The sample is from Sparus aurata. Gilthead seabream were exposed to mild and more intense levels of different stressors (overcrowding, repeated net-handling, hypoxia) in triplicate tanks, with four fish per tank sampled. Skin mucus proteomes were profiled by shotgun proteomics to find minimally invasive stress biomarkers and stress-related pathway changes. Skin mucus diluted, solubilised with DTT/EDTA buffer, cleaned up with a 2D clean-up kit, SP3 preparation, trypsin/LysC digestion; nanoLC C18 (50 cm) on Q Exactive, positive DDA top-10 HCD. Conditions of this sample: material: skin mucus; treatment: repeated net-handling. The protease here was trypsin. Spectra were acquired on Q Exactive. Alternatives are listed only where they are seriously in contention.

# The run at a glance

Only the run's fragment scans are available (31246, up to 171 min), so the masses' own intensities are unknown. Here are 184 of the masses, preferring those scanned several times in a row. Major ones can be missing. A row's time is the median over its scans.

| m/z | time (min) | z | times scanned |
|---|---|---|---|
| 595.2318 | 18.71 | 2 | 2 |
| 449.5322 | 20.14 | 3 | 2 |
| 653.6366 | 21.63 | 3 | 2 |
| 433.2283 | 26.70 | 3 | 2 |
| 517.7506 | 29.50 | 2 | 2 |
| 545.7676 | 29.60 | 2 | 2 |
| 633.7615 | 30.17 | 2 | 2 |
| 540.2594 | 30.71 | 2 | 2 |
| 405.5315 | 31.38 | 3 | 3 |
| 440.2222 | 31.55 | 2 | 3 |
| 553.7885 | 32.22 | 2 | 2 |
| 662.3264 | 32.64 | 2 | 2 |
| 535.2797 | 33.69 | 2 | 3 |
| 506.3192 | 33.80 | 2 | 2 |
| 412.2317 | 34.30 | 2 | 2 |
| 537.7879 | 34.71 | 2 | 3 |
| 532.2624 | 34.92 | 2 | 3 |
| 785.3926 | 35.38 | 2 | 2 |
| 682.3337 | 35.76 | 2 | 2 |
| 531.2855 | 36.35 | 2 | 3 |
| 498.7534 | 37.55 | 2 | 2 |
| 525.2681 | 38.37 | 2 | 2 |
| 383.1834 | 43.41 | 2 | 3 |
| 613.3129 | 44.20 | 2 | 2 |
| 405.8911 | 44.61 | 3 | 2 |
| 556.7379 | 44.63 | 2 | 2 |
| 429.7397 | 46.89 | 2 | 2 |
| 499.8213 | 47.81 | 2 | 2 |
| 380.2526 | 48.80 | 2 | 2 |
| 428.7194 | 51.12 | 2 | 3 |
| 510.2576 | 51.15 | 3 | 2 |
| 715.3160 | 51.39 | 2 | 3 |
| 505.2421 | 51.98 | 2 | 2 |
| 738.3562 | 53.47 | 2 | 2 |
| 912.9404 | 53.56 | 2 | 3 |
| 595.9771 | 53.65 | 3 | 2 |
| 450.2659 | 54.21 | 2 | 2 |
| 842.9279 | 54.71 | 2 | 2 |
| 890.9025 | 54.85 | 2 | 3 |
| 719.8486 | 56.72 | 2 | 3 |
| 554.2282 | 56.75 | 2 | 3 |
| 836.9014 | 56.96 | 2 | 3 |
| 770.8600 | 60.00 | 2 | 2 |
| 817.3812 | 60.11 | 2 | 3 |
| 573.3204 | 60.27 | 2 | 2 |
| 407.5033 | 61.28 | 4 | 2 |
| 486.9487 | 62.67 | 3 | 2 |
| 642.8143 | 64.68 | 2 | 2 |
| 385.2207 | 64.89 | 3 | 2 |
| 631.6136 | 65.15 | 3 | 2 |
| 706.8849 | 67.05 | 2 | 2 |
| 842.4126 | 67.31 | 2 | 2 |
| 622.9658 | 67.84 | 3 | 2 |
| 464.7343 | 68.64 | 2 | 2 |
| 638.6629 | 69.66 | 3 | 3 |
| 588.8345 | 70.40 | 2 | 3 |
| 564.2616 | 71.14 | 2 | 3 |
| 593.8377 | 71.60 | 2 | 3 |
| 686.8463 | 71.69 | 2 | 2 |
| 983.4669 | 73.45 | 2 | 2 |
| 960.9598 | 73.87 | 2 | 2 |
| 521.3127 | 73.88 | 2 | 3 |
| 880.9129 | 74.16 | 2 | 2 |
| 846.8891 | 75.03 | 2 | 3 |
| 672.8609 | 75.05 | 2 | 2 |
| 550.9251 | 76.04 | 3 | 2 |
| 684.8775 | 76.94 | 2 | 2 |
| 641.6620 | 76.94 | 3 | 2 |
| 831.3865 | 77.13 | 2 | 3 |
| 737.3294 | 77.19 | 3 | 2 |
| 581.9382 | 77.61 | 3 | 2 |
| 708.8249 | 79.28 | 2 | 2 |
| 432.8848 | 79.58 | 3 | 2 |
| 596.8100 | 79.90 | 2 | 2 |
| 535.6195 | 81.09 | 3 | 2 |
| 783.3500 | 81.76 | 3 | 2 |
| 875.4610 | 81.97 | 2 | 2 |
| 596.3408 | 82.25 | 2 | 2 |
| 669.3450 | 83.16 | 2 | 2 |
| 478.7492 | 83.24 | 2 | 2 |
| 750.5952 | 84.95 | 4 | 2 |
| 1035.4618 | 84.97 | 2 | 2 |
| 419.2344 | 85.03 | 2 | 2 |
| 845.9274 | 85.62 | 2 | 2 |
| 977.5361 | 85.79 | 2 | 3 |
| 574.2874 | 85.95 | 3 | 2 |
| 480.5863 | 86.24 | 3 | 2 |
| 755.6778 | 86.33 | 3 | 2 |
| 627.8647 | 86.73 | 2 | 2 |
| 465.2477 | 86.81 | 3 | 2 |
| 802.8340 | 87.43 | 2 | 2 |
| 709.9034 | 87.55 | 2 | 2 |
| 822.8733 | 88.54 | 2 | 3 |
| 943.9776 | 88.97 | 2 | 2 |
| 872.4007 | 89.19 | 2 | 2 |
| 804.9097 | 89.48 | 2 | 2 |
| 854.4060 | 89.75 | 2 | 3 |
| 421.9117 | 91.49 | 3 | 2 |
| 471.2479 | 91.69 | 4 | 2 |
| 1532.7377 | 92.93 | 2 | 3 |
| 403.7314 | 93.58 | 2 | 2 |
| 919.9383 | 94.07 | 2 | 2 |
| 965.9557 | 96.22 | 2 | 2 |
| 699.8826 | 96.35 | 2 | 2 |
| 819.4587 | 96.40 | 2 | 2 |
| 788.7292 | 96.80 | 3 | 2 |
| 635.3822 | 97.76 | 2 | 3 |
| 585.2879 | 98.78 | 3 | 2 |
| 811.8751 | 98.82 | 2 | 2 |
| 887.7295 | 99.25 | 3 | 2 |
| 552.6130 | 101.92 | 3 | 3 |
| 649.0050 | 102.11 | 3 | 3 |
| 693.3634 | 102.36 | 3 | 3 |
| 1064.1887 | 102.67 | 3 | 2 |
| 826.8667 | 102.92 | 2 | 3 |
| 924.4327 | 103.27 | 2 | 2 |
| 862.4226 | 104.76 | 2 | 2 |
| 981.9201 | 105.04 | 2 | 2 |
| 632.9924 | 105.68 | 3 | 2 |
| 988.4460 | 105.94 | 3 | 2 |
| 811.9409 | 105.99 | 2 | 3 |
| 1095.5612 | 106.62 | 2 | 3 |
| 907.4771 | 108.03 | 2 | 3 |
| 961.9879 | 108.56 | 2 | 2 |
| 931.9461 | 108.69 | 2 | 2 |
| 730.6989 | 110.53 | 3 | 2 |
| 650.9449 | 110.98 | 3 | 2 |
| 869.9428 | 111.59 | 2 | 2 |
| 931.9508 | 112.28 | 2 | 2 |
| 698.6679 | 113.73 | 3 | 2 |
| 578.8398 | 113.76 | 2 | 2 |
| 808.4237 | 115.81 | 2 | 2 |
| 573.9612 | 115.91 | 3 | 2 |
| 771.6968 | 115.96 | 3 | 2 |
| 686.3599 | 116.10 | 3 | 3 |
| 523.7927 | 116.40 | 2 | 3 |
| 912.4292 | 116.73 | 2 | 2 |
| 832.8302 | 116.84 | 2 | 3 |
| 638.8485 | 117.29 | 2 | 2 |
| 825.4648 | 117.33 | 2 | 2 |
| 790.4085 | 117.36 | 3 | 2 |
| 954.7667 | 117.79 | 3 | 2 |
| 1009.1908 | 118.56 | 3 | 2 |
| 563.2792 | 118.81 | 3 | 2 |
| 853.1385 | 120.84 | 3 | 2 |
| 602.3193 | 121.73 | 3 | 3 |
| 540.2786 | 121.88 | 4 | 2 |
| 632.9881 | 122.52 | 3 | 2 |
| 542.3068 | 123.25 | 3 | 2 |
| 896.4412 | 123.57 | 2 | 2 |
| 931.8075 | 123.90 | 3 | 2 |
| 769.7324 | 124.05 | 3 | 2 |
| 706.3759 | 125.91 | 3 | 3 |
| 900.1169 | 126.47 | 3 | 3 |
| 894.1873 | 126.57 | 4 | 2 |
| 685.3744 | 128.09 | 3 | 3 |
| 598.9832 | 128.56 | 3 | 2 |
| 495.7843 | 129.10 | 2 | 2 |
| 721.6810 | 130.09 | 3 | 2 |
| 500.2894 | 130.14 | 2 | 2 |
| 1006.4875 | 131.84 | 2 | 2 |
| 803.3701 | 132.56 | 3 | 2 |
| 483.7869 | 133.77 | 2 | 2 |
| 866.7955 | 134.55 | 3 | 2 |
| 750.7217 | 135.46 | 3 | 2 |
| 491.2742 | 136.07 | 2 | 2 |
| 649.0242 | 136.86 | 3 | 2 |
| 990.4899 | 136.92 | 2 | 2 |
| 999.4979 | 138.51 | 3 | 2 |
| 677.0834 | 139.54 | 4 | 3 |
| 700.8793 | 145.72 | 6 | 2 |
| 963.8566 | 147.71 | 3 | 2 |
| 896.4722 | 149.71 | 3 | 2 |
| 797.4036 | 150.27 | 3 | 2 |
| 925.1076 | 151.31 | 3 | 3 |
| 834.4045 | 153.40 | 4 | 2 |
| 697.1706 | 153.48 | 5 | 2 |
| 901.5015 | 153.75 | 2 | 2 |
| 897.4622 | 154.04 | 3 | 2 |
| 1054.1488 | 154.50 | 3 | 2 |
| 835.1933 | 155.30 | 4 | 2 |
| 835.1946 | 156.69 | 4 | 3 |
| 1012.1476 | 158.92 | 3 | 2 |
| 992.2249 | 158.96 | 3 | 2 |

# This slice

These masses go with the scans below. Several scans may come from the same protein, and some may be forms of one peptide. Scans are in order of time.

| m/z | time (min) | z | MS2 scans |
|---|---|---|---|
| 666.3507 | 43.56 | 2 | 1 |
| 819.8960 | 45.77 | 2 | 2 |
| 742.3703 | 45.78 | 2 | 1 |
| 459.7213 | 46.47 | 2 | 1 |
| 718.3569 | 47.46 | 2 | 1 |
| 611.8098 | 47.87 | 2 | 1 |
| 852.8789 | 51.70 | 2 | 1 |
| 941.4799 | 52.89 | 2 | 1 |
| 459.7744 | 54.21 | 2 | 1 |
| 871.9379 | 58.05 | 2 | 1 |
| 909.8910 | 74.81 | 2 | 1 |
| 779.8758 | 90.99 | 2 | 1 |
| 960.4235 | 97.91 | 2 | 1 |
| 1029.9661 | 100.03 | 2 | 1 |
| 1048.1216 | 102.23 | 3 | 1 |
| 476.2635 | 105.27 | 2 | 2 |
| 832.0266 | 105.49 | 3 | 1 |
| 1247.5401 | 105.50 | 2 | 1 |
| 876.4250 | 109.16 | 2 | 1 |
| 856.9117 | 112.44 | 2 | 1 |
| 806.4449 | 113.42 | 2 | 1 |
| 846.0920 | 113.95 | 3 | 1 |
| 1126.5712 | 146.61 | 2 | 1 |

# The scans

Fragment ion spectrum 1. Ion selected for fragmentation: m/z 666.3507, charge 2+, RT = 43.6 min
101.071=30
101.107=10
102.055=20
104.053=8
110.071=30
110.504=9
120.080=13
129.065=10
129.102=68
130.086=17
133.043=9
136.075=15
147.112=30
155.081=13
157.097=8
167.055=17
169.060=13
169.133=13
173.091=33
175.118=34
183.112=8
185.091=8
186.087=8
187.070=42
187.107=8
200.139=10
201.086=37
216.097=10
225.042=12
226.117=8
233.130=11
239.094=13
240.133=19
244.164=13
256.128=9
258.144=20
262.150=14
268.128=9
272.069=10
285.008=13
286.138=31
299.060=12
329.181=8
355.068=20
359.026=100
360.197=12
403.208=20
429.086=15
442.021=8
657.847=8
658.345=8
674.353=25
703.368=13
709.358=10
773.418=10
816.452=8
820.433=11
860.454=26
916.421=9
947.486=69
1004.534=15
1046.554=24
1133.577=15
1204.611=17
Possible sequences:
  EGVVSSVNTVANR 99%
Fragment ions: 175.118 -> y1 | 360.197 -> y3 | 674.353 -> y6 | 773.418 -> y7 | 860.454 -> y8 | 947.486 -> y9 | 1046.554 -> y10 | 187.070 -> b2 | 286.138 -> b3 | 169.060 -> b2-H2O | 268.128 -> b3-H2O | 102.055 -> a1 | 258.144 -> a3

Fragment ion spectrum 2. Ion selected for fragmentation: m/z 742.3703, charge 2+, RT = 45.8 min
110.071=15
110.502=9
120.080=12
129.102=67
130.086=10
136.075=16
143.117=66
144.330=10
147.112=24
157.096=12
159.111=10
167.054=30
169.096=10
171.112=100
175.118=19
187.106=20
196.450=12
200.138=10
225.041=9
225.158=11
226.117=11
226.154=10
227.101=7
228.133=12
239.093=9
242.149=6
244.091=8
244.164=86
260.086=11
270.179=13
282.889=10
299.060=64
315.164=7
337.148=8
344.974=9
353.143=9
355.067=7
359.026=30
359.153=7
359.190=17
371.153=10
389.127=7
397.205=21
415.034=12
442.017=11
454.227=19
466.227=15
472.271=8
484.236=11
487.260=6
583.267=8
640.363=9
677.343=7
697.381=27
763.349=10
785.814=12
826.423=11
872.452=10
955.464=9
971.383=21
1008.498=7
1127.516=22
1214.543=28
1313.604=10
Possible sequences:
  AVVSGDEEGPAIDPK 99%
Fragment ions: 147.112 -> y1 | 244.164 -> y2 | 359.190 -> y3 | 472.271 -> y4 | 640.363 -> y6 | 697.381 -> y7 | 826.423 -> y8 | 955.464 -> y9 | 1127.516 -> y11 | 1214.543 -> y12 | 1313.604 -> y13 | 171.112 -> b2 | 270.179 -> b3 | 129.102 -> y1-H2O | 130.086 -> y1-NH3 | 226.154 -> y2-H2O | 143.117 -> a2 | 226.117 -> internal GPA | 260.086 -> internal SGD | 359.153 -> internal VSGD | 389.127 -> internal SGDE | 397.205 -> internal PAID

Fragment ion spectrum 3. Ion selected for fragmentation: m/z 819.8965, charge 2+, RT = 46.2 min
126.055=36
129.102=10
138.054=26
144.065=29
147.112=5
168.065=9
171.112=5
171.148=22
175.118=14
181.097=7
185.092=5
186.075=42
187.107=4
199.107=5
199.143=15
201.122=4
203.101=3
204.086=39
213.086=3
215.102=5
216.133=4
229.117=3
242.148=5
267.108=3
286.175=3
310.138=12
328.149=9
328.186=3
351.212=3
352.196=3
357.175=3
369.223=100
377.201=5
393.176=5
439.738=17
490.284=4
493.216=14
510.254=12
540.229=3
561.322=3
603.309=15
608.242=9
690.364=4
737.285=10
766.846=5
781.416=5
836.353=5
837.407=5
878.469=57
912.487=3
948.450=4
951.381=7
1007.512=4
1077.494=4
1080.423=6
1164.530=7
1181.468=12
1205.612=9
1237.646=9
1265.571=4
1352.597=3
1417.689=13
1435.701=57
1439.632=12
Possible sequences:
  ETPTEPPLSDPPR with O-linked sugar of composition HexNAc1 (+203.079 Da); the site is not settled 90%
Fragment ions: 175.118 -> y1 | 369.223 -> y3 | 781.416 -> y7 | 878.469 -> y8 | 439.738 -> y8++ | 1007.512 -> y9 | 1205.612 -> y11 | 603.309 -> y11++ | 328.149 -> b3 | 1164.530 -> b11 | 351.212 -> y3-H2O | 352.196 -> y3-NH3 | 213.086 -> b2-H2O | 310.138 -> b3-H2O | 540.229 -> b5-H2O | 203.101 -> a2 | 138.054 -> HexNAc fragment | 144.065 -> HexNAc fragment | 168.065 -> HexNAc-2H2O | 186.075 -> HexNAc-H2O | 204.086 -> HexNAc | 1435.701 -> Y0 | 171.112 -> internal TP-CO | 181.097 -> internal TP-H2O | 199.107 -> internal TP | 201.122 -> internal LS | 510.254 -> internal PPLSD

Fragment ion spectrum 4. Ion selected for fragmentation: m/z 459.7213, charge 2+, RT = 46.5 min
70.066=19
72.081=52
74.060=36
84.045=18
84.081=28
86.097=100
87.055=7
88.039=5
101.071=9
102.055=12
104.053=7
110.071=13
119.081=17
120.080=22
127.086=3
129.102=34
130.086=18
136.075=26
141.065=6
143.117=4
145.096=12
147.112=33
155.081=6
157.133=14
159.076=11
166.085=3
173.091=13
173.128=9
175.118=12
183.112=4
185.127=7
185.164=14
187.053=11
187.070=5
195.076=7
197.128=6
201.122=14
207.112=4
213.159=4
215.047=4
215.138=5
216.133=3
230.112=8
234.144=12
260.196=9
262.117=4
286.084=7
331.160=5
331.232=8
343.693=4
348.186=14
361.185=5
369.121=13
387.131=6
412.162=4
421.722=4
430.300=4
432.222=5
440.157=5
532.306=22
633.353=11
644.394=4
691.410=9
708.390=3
Possible sequences:
  C(+39.99)AATALNSK 75%
Fragment ions: 147.112 -> y1 | 234.144 -> y2 | 348.186 -> y3 | 532.306 -> y5 | 633.353 -> y6 | 215.047 -> b2 | 286.084 -> b3 | 387.131 -> b4 | 129.102 -> y1-H2O | 130.086 -> y1-NH3 | 216.133 -> y2-H2O | 331.160 -> y3-NH3 | 343.693 -> y7-H2O++ | 369.121 -> b4-H2O | 440.157 -> b5-H2O | 187.053 -> a2 | 74.060 -> imm(T) | 84.081 -> imm(K-NH3) | 86.097 -> imm(L/I) | 87.055 -> imm(N)

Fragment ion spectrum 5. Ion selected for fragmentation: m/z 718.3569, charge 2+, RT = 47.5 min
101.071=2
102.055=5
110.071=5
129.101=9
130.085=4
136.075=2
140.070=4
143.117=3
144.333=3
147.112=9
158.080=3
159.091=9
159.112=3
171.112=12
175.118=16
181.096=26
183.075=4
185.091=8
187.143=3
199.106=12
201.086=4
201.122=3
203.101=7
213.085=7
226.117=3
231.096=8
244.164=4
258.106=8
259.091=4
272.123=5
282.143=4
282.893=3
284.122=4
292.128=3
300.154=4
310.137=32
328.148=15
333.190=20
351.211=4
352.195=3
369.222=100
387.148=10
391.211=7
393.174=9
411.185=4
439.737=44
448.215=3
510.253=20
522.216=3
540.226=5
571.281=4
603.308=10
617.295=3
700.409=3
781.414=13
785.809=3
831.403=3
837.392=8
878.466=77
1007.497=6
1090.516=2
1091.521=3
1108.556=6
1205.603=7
Possible sequences:
  ETPTEPPLSDPPR 99%
Fragment ions: 175.118 -> y1 | 369.222 -> y3 | 571.281 -> y5 | 781.414 -> y7 | 391.211 -> y7++ | 878.466 -> y8 | 439.737 -> y8++ | 1108.556 -> y10 | 1205.603 -> y11 | 603.308 -> y11++ | 231.096 -> b2 | 328.148 -> b3 | 351.211 -> y3-H2O | 352.195 -> y3-NH3 | 1091.521 -> y10-NH3 | 213.085 -> b2-H2O | 310.137 -> b3-H2O | 411.185 -> b4-H2O | 540.226 -> b5-H2O | 102.055 -> a1 | 203.101 -> a2 | 300.154 -> a3 | 171.112 -> internal TP-CO | 181.096 -> internal TP-H2O | 199.106 -> internal TP | 201.122 -> internal LS | 510.253 -> internal PPLSD

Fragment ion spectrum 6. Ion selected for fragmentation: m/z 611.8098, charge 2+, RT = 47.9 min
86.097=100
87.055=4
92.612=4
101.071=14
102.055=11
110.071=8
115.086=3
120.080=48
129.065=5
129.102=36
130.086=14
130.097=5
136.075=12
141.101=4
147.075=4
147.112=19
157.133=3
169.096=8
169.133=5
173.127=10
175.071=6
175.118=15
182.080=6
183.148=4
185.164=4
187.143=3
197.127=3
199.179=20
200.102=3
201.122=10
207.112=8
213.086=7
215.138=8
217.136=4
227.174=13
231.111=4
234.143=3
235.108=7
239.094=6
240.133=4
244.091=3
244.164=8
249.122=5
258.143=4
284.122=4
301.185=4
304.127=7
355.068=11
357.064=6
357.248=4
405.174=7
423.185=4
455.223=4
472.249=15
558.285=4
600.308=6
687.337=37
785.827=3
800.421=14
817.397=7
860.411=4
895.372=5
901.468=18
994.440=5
Possible sequences:
  SSFTLSQPAER 99%
Fragment ions: 175.118 -> y1 | 472.249 -> y4 | 600.308 -> y5 | 687.337 -> y6 | 800.421 -> y7 | 901.468 -> y8 | 175.071 -> b2 | 423.185 -> b4 | 455.223 -> y4-NH3 | 304.127 -> b3-H2O | 405.174 -> b4-H2O | 147.075 -> a2 | 141.101 -> internal PA-CO | 169.096 -> internal PA | 173.127 -> internal LS-CO | 187.143 -> internal TL-CO | 197.127 -> internal TL-H2O | 201.122 -> internal LS | 207.112 -> internal SF-CO | 215.138 -> internal TL | 231.111 -> internal FT-H2O | 235.108 -> internal SF | 249.122 -> internal FT | 86.097 -> imm(L/I) | 101.071 -> imm(Q) | 102.055 -> imm(E) | 120.080 -> imm(F)

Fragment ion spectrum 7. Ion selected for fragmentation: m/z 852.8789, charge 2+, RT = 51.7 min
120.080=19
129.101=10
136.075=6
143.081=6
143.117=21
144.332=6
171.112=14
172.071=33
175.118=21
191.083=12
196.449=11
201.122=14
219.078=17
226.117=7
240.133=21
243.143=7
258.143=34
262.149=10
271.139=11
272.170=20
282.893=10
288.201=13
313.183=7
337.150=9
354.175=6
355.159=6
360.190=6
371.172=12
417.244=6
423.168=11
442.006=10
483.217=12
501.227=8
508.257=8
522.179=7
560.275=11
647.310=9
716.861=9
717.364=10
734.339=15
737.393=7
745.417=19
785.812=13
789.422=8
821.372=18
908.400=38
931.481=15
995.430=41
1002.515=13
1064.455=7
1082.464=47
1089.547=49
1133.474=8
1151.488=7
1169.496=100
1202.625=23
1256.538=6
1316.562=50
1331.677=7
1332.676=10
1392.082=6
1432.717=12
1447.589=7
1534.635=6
Possible sequences:
  GISMFSSSSSSSSSNPR 99%
Fragment ions: 175.118 -> y1 | 272.170 -> y2 | 560.275 -> y5 | 647.310 -> y6 | 734.339 -> y7 | 821.372 -> y8 | 908.400 -> y9 | 995.430 -> y10 | 1082.464 -> y11 | 1169.496 -> y12 | 1316.562 -> y13 | 1534.635 -> y15 | 171.112 -> b2 | 258.143 -> b3 | 1064.455 -> y11-H2O | 1151.488 -> y12-H2O | 240.133 -> b3-H2O | 371.172 -> b4-H2O | 143.117 -> a2 | 191.083 -> internal SM-CO | 201.122 -> internal IS | 219.078 -> internal SM | 120.080 -> imm(F)
Likely interfering peptide: GNVTEISAADKAEELR, 2+, precursor 851.93. Ions: 172.071 -> b2 | 271.139 -> b3 | 288.201 -> y2 | 417.244 -> y3 | 501.227 -> b5 | 745.417 -> y6 | 931.481 -> y8 | 1002.515 -> y9 | 1089.547 -> y10 | 1202.625 -> y11 | 1331.677 -> y12 | 1432.717 -> y13

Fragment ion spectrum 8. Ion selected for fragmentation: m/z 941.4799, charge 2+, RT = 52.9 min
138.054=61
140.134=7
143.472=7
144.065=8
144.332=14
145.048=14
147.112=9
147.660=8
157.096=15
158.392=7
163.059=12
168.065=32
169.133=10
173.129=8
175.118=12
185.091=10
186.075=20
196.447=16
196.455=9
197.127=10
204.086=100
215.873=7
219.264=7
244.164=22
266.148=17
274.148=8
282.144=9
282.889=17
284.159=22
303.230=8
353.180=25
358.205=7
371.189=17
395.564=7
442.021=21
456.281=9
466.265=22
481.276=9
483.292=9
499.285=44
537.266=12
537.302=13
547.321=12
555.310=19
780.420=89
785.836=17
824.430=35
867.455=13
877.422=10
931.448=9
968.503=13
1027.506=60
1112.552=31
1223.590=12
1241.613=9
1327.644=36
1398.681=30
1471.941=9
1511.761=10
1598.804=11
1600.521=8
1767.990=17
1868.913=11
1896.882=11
Possible sequences:
  SPVSLASQGSTSPPSPGTPK 99%
Fragment ions: 147.112 -> y1 | 244.164 -> y2 | 499.285 -> y5 | 780.420 -> y8 | 867.455 -> y9 | 968.503 -> y10 | 1112.552 -> y12 | 1327.644 -> y14 | 1398.681 -> y15 | 1511.761 -> y16 | 1598.804 -> y17 | 185.091 -> b2 | 284.159 -> b3 | 371.189 -> b4 | 555.310 -> b6 | 481.276 -> y5-H2O | 1223.590 -> y13-NH3 | 266.148 -> b3-H2O | 353.180 -> b4-H2O | 466.265 -> b5-H2O | 537.302 -> b6-H2O | 157.096 -> a2 | 169.133 -> internal PV-CO | 197.127 -> internal PV | 282.144 -> internal SPP | 537.266 -> internal PPSPGT

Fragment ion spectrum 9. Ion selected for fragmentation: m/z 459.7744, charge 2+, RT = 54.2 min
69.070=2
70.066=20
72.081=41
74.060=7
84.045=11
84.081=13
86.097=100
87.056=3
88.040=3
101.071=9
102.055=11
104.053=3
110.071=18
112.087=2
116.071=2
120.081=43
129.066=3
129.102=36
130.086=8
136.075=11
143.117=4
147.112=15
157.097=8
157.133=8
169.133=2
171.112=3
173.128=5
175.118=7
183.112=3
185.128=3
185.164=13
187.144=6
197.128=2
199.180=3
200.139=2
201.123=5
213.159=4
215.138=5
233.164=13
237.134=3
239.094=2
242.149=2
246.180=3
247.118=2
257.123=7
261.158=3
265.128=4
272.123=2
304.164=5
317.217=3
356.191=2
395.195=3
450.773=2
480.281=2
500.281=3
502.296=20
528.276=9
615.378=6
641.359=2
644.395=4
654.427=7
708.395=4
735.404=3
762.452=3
Possible sequences:
  GVFIGAQVK 95%
Fragment ions: 147.112 -> y1 | 246.180 -> y2 | 502.296 -> y5 | 615.378 -> y6 | 762.452 -> y7 | 157.097 -> b2 | 304.164 -> b3 | 130.086 -> y1-NH3 | 129.102 -> a2 | 129.066 -> internal GA | 143.117 -> internal IG-CO | 171.112 -> internal IG | 233.164 -> internal FI-CO | 242.149 -> internal IGA | 257.123 -> internal GAQ | 261.158 -> internal FI | 356.191 -> internal GAQV | 72.081 -> imm(V) | 84.045 -> imm(Q-NH3) | 84.081 -> imm(K-NH3) | 86.097 -> imm(L/I) | 101.071 -> imm(Q) | 120.081 -> imm(F)
Likely interfering peptide: IREEIEQYGIK, 3+, precursor 459.92. Ions: 317.217 -> y3 | 480.281 -> y4 | 528.276 -> b4 | 641.359 -> b5

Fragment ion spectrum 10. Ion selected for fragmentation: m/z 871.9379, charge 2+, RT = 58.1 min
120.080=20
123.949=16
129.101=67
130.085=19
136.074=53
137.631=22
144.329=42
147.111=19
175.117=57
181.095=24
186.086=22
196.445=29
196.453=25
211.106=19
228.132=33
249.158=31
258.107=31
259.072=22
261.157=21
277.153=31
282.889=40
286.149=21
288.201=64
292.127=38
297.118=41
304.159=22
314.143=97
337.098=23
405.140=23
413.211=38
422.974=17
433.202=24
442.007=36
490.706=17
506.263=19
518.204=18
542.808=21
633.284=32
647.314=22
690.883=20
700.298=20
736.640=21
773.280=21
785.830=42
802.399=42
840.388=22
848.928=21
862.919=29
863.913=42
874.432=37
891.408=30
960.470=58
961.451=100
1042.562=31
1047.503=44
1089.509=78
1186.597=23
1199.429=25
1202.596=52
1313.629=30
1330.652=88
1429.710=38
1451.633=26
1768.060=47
Possible sequences:
  ANQVQLQSQLAEEER 99%
Fragment ions: 175.117 -> y1 | 304.159 -> y2 | 433.202 -> y3 | 633.284 -> y5 | 961.451 -> y8 | 1089.509 -> y9 | 1202.596 -> y10 | 1330.652 -> y11 | 1429.710 -> y12 | 186.086 -> b2 | 314.143 -> b3 | 413.211 -> b4 | 1313.629 -> y11-NH3 | 297.118 -> b3-NH3 | 286.149 -> a3 | 862.919 -> prec-H2O++

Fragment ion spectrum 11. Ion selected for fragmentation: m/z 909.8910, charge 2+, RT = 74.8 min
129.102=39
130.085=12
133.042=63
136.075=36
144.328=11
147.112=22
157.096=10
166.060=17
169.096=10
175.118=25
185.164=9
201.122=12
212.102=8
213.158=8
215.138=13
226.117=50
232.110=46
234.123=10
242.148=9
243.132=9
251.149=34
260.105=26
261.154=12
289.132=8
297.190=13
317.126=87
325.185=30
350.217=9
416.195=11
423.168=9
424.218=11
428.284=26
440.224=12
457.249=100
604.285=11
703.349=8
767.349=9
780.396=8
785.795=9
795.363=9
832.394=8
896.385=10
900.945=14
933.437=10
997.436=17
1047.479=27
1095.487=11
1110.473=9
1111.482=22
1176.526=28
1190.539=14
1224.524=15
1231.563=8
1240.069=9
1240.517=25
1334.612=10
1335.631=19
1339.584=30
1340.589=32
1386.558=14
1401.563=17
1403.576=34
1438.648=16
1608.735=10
Possible sequences:
  GVC(+57.02)VYENTEYM(+15.99)PNAR 99%
Fragment ions: 175.118 -> y1 | 457.249 -> y4 | 604.285 -> y5 | 767.349 -> y6 | 896.385 -> y7 | 997.436 -> y8 | 1111.482 -> y9 | 1240.517 -> y10 | 1403.576 -> y11 | 157.096 -> b2 | 317.126 -> b3 | 416.195 -> b4 | 440.224 -> y4-NH3 | 703.349 -> y6-CH4SO | 832.394 -> y7-CH4SO | 933.437 -> y8-CH4SO | 1047.479 -> y9-CH4SO | 1176.526 -> y10-CH4SO | 1339.584 -> y11-CH4SO | 1386.558 -> y11-NH3 | 1438.648 -> y12-CH4SO | 129.102 -> a2 | 289.132 -> a3 | 423.168 -> internal C(+57.02)VY | 133.042 -> imm(C(cam)) | 136.075 -> imm(Y) | 1340.589 -> y11-CH4SO 13C

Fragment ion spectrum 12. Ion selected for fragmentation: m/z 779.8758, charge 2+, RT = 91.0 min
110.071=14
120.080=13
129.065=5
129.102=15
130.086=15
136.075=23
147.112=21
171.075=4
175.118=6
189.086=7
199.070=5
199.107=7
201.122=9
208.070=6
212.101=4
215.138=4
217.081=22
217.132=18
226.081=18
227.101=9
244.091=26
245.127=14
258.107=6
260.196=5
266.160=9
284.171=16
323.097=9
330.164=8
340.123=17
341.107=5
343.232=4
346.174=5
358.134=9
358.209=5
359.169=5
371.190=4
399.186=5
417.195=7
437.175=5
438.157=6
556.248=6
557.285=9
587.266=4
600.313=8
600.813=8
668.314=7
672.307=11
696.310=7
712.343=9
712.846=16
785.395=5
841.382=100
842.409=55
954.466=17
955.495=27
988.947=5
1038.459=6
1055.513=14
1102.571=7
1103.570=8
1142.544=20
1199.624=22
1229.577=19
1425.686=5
Possible sequences:
  TDLSSTLPSMTYSR 99%
Fragment ions: 175.118 -> y1 | 841.382 -> y7 | 954.466 -> y8 | 1055.513 -> y9 | 1142.544 -> y10 | 1229.577 -> y11 | 217.081 -> b2 | 330.164 -> b3 | 417.195 -> b4 | 199.070 -> b2-H2O | 399.186 -> b4-H2O | 587.266 -> b6-H2O | 189.086 -> a2 | 136.075 -> imm(Y)
Likely interfering peptide: ENNPFLGIDC(+57.02)LHK, 2+, precursor 778.88. Ions: 147.112 -> y1 | 244.091 -> b2 | 284.171 -> y2 | 358.134 -> b3 | 557.285 -> y4 | 672.307 -> y5 | 785.395 -> y6 | 842.409 -> y7 | 955.495 -> y8 | 1102.571 -> y9 | 1199.624 -> y10

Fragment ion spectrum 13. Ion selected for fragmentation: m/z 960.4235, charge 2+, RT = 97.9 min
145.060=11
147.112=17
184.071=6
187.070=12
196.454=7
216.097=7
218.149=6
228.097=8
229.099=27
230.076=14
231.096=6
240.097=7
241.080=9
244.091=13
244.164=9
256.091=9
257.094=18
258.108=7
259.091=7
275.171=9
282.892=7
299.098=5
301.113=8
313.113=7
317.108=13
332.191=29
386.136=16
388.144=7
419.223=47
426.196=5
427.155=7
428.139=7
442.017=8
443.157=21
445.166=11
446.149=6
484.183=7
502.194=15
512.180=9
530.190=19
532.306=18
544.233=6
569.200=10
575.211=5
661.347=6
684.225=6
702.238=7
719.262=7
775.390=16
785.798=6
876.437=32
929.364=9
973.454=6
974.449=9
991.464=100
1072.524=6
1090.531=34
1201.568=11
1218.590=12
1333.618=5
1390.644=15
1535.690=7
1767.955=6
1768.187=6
Possible sequences:
  C(+39.99)IEGSGDQVDTNELSGGAK 75%
Fragment ions: 147.112 -> y1 | 218.149 -> y2 | 275.171 -> y3 | 332.191 -> y4 | 419.223 -> y5 | 532.306 -> y6 | 661.347 -> y7 | 775.390 -> y8 | 876.437 -> y9 | 991.464 -> y10 | 1090.531 -> y11 | 1218.590 -> y12 | 1333.618 -> y13 | 1390.644 -> y14 | 257.094 -> b2 | 386.136 -> b3 | 443.157 -> b4 | 530.190 -> b5 | 702.238 -> b7 | 929.364 -> b9 | 973.454 -> y10-H2O | 1072.524 -> y11-H2O | 1201.568 -> y12-NH3 | 512.180 -> b5-H2O | 569.200 -> b6-H2O | 684.225 -> b7-H2O | 229.099 -> a2 | 502.194 -> a5 | 145.060 -> internal GS | 187.070 -> internal EG | 216.097 -> internal TN | 244.091 -> internal DQ | 301.113 -> internal GDQ | 317.108 -> internal GSGD | 388.144 -> internal SGDQ

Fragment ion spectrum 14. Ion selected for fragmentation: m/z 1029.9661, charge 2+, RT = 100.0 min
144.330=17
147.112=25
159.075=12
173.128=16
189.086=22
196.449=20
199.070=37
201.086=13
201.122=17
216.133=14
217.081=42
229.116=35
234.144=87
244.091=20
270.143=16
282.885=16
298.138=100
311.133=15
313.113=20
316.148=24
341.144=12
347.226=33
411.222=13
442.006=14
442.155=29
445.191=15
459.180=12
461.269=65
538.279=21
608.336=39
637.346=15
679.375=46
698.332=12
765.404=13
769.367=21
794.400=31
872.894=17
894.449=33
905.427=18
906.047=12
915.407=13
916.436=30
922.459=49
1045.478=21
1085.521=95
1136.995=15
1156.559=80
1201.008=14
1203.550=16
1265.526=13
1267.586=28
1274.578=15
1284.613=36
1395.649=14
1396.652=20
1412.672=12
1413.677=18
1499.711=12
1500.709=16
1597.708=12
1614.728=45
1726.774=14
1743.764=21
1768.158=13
Possible sequences:
  DTVEN(+0.98)SQQAYQDAFNISK 95%
Fragment ions: 147.112 -> y1 | 234.144 -> y2 | 347.226 -> y3 | 461.269 -> y4 | 608.336 -> y5 | 679.375 -> y6 | 794.400 -> y7 | 922.459 -> y8 | 1085.521 -> y9 | 1156.559 -> y10 | 1284.613 -> y11 | 1412.672 -> y12 | 1499.711 -> y13 | 1614.728 -> y14 | 1743.764 -> y15 | 217.081 -> b2 | 316.148 -> b3 | 445.191 -> b4 | 1265.526 -> b11 | 216.133 -> y2-H2O | 905.427 -> y8-NH3 | 1267.586 -> y11-NH3 | 1395.649 -> y12-NH3 | 698.332 -> y12-NH3++ | 1597.708 -> y14-NH3 | 199.070 -> b2-H2O | 298.138 -> b3-H2O | 189.086 -> a2 | 173.128 -> internal TV-CO | 201.122 -> internal TV | 229.116 -> internal VE | 244.091 -> internal QD | 459.180 -> internal N(+0.98)SQQ | 1396.652 -> y12-NH3 13C | 1413.677 -> y12 13C | 1500.709 -> y13 13C

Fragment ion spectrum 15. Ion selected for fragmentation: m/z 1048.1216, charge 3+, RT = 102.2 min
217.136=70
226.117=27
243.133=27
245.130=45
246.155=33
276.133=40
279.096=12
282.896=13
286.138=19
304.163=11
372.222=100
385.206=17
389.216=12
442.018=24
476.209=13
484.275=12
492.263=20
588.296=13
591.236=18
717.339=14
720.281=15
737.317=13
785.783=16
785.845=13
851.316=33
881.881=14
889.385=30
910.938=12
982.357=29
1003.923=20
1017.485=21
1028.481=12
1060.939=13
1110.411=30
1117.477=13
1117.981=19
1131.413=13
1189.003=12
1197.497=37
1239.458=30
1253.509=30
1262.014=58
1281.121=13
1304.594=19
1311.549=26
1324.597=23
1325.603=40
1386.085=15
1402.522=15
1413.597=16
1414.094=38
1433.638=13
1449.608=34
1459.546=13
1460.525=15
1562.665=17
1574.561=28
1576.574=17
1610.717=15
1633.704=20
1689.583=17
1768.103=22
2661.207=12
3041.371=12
Possible sequences:
  LMAGFVEC(+57.02)LDNEEAEEGTEKGDESEPQK isolated at M+1 99%
Fragment ions: 372.222 -> y3 | 588.296 -> y5 | 717.339 -> y6 | 889.385 -> y8 | 1017.485 -> y9 | 1304.594 -> y12 | 1433.638 -> y13 | 1562.665 -> y14 | 1633.704 -> y15 | 881.881 -> y16++ | 1060.939 -> y19++ | 1117.477 -> y20++ | 1197.497 -> y21++ | 1262.014 -> y22++ | 1311.549 -> y23++ | 1413.597 -> y25++ | 245.130 -> b2 | 286.138 -> y5-NH3++ | 1253.509 -> y22-NH3++ | 1117.981 -> b20-H2O++ | 217.136 -> a2 | 226.117 -> internal PQ | 276.133 -> internal AGF | 304.163 -> internal GFV | 1414.094 -> y25++ 13C

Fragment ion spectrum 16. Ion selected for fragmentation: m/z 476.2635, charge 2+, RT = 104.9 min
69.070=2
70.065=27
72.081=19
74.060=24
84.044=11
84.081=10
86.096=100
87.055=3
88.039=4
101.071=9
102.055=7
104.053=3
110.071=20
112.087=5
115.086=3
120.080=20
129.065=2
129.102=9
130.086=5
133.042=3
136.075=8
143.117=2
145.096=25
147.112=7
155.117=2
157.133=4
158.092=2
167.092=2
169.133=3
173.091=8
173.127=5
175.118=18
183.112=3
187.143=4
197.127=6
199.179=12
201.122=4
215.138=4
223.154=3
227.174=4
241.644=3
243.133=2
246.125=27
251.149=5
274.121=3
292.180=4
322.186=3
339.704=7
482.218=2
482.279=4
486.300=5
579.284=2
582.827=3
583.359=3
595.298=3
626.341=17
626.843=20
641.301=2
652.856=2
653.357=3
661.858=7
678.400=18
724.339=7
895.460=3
Possible sequences:
  SLRC(+57.02)FLR 80%
Fragment ions: 175.118 -> y1 | 595.298 -> y4 | 201.122 -> b2 | 158.092 -> y1-NH3 | 183.112 -> b2-H2O | 173.127 -> a2 | 86.096 -> imm(L/I) | 112.087 -> imm(R-NH3) | 120.080 -> imm(F) | 133.042 -> imm(C(cam))

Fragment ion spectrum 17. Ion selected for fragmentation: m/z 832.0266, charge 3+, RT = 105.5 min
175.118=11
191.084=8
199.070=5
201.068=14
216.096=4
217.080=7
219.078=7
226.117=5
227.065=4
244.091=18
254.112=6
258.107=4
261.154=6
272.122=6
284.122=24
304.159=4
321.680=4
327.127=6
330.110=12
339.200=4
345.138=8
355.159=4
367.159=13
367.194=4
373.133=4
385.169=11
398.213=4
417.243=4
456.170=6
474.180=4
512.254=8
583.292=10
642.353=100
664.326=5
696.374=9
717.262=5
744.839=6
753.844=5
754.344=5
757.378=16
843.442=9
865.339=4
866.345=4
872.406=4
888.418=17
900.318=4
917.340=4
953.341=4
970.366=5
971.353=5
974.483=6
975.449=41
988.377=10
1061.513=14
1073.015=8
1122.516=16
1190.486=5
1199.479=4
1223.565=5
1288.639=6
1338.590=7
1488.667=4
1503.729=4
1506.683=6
Possible sequences:
  DQTENEEAAPADTFSMDPQLER 99%
Fragment ions: 175.118 -> y1 | 304.159 -> y2 | 417.243 -> y3 | 642.353 -> y5 | 321.680 -> y5++ | 757.378 -> y6 | 888.418 -> y7 | 975.449 -> y8 | 1122.516 -> y9 | 1223.565 -> y10 | 1338.590 -> y11 | 1506.683 -> y13 | 753.844 -> y13++ | 244.091 -> b2 | 345.138 -> b3 | 474.180 -> b4 | 717.262 -> b6 | 917.340 -> b8 | 988.377 -> b9 | 1488.667 -> y13-H2O | 744.839 -> y13-H2O++ | 227.065 -> b2-NH3 | 327.127 -> b3-H2O | 456.170 -> b4-H2O | 900.318 -> b8-NH3 | 970.366 -> b9-H2O | 971.353 -> b9-NH3 | 216.096 -> a2 | 199.070 -> internal DT-H2O | 217.080 -> internal DT | 226.117 -> internal PQ | 254.112 -> internal EAA-H2O | 272.122 -> internal EAA | 284.122 -> internal PAD | 339.200 -> internal PQL | 355.159 -> internal APAD | 373.133 -> internal ENE | 385.169 -> internal PADT | 754.344 -> y13++ 13C
Likely interfering peptide: MSEPSSIQESQNLSMFLANHNK, 3+, precursor 831.39. Ions: 219.078 -> b2 | 261.154 -> y2 | 398.213 -> y3 | 512.254 -> y4 | 583.292 -> y5 | 696.374 -> y6 | 843.442 -> y7 | 974.483 -> y8 | 1061.513 -> y9 | 1288.639 -> y11 | 1503.729 -> y13

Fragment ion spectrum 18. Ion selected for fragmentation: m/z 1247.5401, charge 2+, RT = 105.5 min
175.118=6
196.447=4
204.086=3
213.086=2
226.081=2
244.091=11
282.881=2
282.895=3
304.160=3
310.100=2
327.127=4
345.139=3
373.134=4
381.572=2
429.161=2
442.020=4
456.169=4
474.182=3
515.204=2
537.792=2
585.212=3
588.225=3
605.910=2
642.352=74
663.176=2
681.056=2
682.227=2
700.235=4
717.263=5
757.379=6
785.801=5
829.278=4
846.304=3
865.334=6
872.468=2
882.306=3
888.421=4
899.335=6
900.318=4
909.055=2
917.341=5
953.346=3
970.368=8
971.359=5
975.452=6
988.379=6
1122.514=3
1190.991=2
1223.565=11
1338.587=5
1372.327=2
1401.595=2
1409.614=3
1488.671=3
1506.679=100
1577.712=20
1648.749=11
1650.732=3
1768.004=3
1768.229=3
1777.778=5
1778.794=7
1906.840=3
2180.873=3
Same neutral mass as scan 17, at another charge and at about the same time. Shared peaks include scan 17's y5, y6, y7, y8, y9, y10, y11 and y13.
Possible sequences:
  DQTENEEAAPADTFSMDPQLER 99%
Fragment ions: 175.118 -> y1 | 304.160 -> y2 | 642.352 -> y5 | 757.379 -> y6 | 888.421 -> y7 | 975.452 -> y8 | 1122.514 -> y9 | 1223.565 -> y10 | 1338.587 -> y11 | 1409.614 -> y12 | 1506.679 -> y13 | 1577.712 -> y14 | 1648.749 -> y15 | 1777.778 -> y16 | 1906.840 -> y17 | 244.091 -> b2 | 345.139 -> b3 | 474.182 -> b4 | 588.225 -> b5 | 717.263 -> b6 | 846.304 -> b7 | 917.341 -> b8 | 988.379 -> b9 | 1488.671 -> y13-H2O | 226.081 -> b2-H2O | 327.127 -> b3-H2O | 456.169 -> b4-H2O | 700.235 -> b6-NH3 | 829.278 -> b7-NH3 | 899.335 -> b8-H2O | 900.318 -> b8-NH3 | 970.368 -> b9-H2O | 971.359 -> b9-NH3 | 213.086 -> internal DP | 373.134 -> internal ENE | 1778.794 -> y16 13C

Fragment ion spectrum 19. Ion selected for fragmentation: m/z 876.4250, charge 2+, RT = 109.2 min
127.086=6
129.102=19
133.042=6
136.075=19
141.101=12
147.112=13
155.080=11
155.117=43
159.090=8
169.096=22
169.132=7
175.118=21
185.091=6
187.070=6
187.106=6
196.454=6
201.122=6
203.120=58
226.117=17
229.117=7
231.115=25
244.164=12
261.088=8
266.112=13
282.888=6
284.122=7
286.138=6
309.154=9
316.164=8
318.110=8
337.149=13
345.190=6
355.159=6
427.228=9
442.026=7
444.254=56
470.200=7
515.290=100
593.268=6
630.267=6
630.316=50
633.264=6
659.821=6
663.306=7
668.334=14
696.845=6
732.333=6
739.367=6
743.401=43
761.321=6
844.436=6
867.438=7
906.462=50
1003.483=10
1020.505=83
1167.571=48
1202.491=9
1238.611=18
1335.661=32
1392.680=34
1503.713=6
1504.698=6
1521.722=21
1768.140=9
Possible sequences:
  VMEGPAFNYLDAPATR 99%
Fragment ions: 175.118 -> y1 | 444.254 -> y4 | 515.290 -> y5 | 630.316 -> y6 | 743.401 -> y7 | 906.462 -> y8 | 1020.505 -> y9 | 1167.571 -> y10 | 1238.611 -> y11 | 1335.661 -> y12 | 668.334 -> y12++ | 1392.680 -> y13 | 696.845 -> y13++ | 1521.722 -> y14 | 231.115 -> b2 | 732.333 -> b7 | 427.228 -> y4-NH3 | 1003.483 -> y9-NH3 | 659.821 -> y12-NH3++ | 1503.713 -> y14-H2O | 1504.698 -> y14-NH3 | 203.120 -> a2 | 127.086 -> internal GP-CO | 141.101 -> internal PA-CO | 155.080 -> internal GP | 169.096 -> internal PA | 187.070 -> internal EG | 201.122 -> internal LD-CO | 226.117 -> internal GPA | 229.117 -> internal LD | 261.088 -> internal ME | 266.112 -> internal EGP-H2O | 284.122 -> internal EGP | 316.164 -> internal PAF | 318.110 -> internal MEG | 355.159 -> internal EGPA | 593.268 -> internal PAFNY | 136.075 -> imm(Y)

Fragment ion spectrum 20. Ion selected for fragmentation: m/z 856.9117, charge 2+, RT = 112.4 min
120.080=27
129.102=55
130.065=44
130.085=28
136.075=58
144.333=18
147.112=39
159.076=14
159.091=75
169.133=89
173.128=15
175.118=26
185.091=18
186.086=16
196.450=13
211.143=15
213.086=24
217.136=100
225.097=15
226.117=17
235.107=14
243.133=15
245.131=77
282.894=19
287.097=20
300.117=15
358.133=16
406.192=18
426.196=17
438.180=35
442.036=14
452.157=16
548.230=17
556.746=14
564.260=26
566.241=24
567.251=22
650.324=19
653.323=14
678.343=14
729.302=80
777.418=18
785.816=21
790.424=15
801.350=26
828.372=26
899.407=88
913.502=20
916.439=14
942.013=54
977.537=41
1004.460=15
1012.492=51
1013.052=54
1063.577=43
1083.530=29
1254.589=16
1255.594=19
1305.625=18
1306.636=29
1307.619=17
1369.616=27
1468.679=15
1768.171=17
Possible sequences: unknown

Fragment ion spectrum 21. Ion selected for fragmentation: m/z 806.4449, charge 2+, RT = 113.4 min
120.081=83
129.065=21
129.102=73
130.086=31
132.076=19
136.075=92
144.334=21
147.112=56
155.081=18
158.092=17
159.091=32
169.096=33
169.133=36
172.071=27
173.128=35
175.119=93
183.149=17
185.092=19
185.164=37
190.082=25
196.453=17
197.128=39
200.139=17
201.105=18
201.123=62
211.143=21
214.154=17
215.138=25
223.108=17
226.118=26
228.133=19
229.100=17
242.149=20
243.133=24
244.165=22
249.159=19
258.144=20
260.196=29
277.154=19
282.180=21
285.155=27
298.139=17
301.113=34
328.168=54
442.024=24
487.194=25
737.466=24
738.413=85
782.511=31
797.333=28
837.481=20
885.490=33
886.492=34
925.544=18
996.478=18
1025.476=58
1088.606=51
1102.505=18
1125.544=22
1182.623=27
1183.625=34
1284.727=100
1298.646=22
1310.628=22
Possible sequences:
  MPVPVYTSPGVVLPR 90%
Fragment ions: 175.119 -> y1 | 737.466 -> y7 | 925.544 -> y9 | 1088.606 -> y10 | 1284.727 -> y12 | 229.100 -> b2 | 328.168 -> b3 | 158.092 -> y1-NH3 | 201.105 -> a2 | 136.075 -> imm(Y)

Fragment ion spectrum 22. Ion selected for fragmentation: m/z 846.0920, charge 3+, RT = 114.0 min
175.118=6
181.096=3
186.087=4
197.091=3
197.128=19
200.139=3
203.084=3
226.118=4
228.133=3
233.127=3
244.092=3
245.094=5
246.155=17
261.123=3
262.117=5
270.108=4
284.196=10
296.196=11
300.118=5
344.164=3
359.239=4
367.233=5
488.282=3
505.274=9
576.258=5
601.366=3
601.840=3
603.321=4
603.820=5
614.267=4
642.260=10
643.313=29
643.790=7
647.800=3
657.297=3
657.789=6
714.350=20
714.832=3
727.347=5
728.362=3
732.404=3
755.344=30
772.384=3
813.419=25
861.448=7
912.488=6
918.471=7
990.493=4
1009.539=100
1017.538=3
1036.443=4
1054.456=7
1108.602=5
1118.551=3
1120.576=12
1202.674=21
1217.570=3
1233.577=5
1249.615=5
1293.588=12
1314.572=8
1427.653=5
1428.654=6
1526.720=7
Possible sequences: not identified
Part of the spectrum fits: FNDQHIPDSPYLVPVVAPANDAR, 3+, precursor 845.76. Ions: 175.118 -> y1 | 246.155 -> y2 | 262.117 -> b2 | 642.260 -> b5 | 643.313 -> y6 | 714.350 -> y7 | 755.344 -> b6 | 813.419 -> y8 | 912.488 -> y9 | 1009.539 -> y10 | 1054.456 -> b9 | 1314.572 -> b11 | 1427.653 -> b12 | 1526.720 -> b13

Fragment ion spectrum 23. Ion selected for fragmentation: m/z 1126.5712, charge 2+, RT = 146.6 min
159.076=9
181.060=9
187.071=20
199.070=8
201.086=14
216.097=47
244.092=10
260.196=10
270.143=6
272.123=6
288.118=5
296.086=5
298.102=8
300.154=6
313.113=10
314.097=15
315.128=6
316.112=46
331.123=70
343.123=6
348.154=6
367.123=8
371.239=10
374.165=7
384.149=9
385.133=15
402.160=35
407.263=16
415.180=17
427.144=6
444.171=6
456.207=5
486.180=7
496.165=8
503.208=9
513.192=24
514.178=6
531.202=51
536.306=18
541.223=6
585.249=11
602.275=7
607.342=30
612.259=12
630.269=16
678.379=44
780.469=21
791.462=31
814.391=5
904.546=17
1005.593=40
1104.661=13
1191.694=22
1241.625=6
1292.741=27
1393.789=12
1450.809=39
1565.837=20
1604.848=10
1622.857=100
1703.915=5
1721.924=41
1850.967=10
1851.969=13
Possible sequences:
  SQDAEVGDGTTSVTLLAAEFLK 99%
Fragment ions: 260.196 -> y2 | 407.263 -> y3 | 536.306 -> y4 | 607.342 -> y5 | 678.379 -> y6 | 791.462 -> y7 | 904.546 -> y8 | 1005.593 -> y9 | 1104.661 -> y10 | 1191.694 -> y11 | 1292.741 -> y12 | 1393.789 -> y13 | 1450.809 -> y14 | 1565.837 -> y15 | 1622.857 -> y16 | 1721.924 -> y17 | 1850.967 -> y18 | 216.097 -> b2 | 331.123 -> b3 | 402.160 -> b4 | 531.202 -> b5 | 630.269 -> b6 | 1604.848 -> y16-H2O | 1703.915 -> y17-H2O | 199.070 -> b2-NH3 | 313.113 -> b3-H2O | 314.097 -> b3-NH3 | 384.149 -> b4-H2O | 385.133 -> b4-NH3 | 513.192 -> b5-H2O | 514.178 -> b5-NH3 | 612.259 -> b6-H2O | 374.165 -> a4 | 503.208 -> a5 | 602.275 -> a6 | 159.076 -> internal GT | 187.071 -> internal DA | 201.086 -> internal AE | 244.092 -> internal QD | 272.123 -> internal VGD | 298.102 -> internal DAE-H2O | 300.154 -> internal AEV | 315.128 -> internal QDA | 316.112 -> internal DAE | 348.154 -> internal AEF | 415.180 -> internal DAEV | 444.171 -> internal QDAE | 1851.969 -> y18 13C

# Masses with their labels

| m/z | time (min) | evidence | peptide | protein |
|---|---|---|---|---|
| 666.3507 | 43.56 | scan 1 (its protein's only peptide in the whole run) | EGVVSSVNTVANR | SNCG (rests on one peptide) |
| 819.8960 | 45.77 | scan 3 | ETPTEPPLSDPPR + O-linked sugar of composition HexNAc1 (+203.079 Da) (site open) | Uncharacterized protein (A0A671UBK6) |
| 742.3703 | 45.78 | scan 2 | AVVSGDEEGPAIDPK | ARHGEF26 |
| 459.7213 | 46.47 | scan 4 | C(+39.99)AATALNSK (uncertain) | CCT7, if the peptide is right |
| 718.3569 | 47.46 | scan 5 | ETPTEPPLSDPPR | Uncharacterized protein (A0A671UBK6) |
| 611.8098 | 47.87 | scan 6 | SSFTLSQPAER | ARHGEF26 |
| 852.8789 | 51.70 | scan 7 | GISMFSSSSSSSSSNPR | pycr1a |
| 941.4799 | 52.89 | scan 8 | SPVSLASQGSTSPPSPGTPK | ARHGEF26 |
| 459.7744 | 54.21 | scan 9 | GVFIGAQVK | L2HGDH |
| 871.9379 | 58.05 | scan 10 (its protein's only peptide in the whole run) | ANQVQLQSQLAEEER | BRAP (rests on one peptide) |
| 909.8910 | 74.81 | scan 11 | GVC(+57.02)VYENTEYM(+15.99)PNAR | Uncharacterized protein (A0A671UBK6) |
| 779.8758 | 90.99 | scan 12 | TDLSSTLPSMTYSR | NUP205 |
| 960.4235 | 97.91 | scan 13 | C(+39.99)IEGSGDQVDTNELSGGAK (uncertain) | DNM2, if the peptide is right |
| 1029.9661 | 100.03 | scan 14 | DTVEN(+0.98)SQQAYQDAFNISK | YWHAB |
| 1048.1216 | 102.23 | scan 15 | LMAGFVEC(+57.02)LDNEEAEEGTEKGDESEPQK isolated at M+1 | NUP205 |
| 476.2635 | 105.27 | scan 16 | SLRC(+57.02)FLR (uncertain) | PDHB, if the peptide is right |
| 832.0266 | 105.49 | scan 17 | DQTENEEAAPADTFSMDPQLER | DNM2 |
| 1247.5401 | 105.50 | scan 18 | DQTENEEAAPADTFSMDPQLER | DNM2 |
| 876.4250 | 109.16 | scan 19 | VMEGPAFNYLDAPATR | PDHB |
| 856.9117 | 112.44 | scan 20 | unknown | - |
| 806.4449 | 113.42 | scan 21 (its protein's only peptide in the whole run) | MPVPVYTSPGVVLPR | CRAT (rests on one peptide) |
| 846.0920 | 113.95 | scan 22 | unknown | - |
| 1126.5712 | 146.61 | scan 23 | SQDAEVGDGTTSVTLLAAEFLK | CCT7 |

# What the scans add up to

- Scans 2, 6 and 8: 3 peptides of Rho guanine nucleotide exchange factor 26 (ARHGEF26, A0A671V6R6). These scans cover residues 58-68, 396-410 and 429-448 of its 995 residues.
- Scans 3, 5 and 11: 2 peptides of Uncharacterized protein (A0A671UBK6). These scans cover residues 577-591 and 597-609 of its 1041 residues.
- Scans 12 and 15: 2 peptides of Nucleoporin 205 (NUP205, A0A671U7X7). These scans cover residues 947-974 and 1773-1786 of its 1993 residues.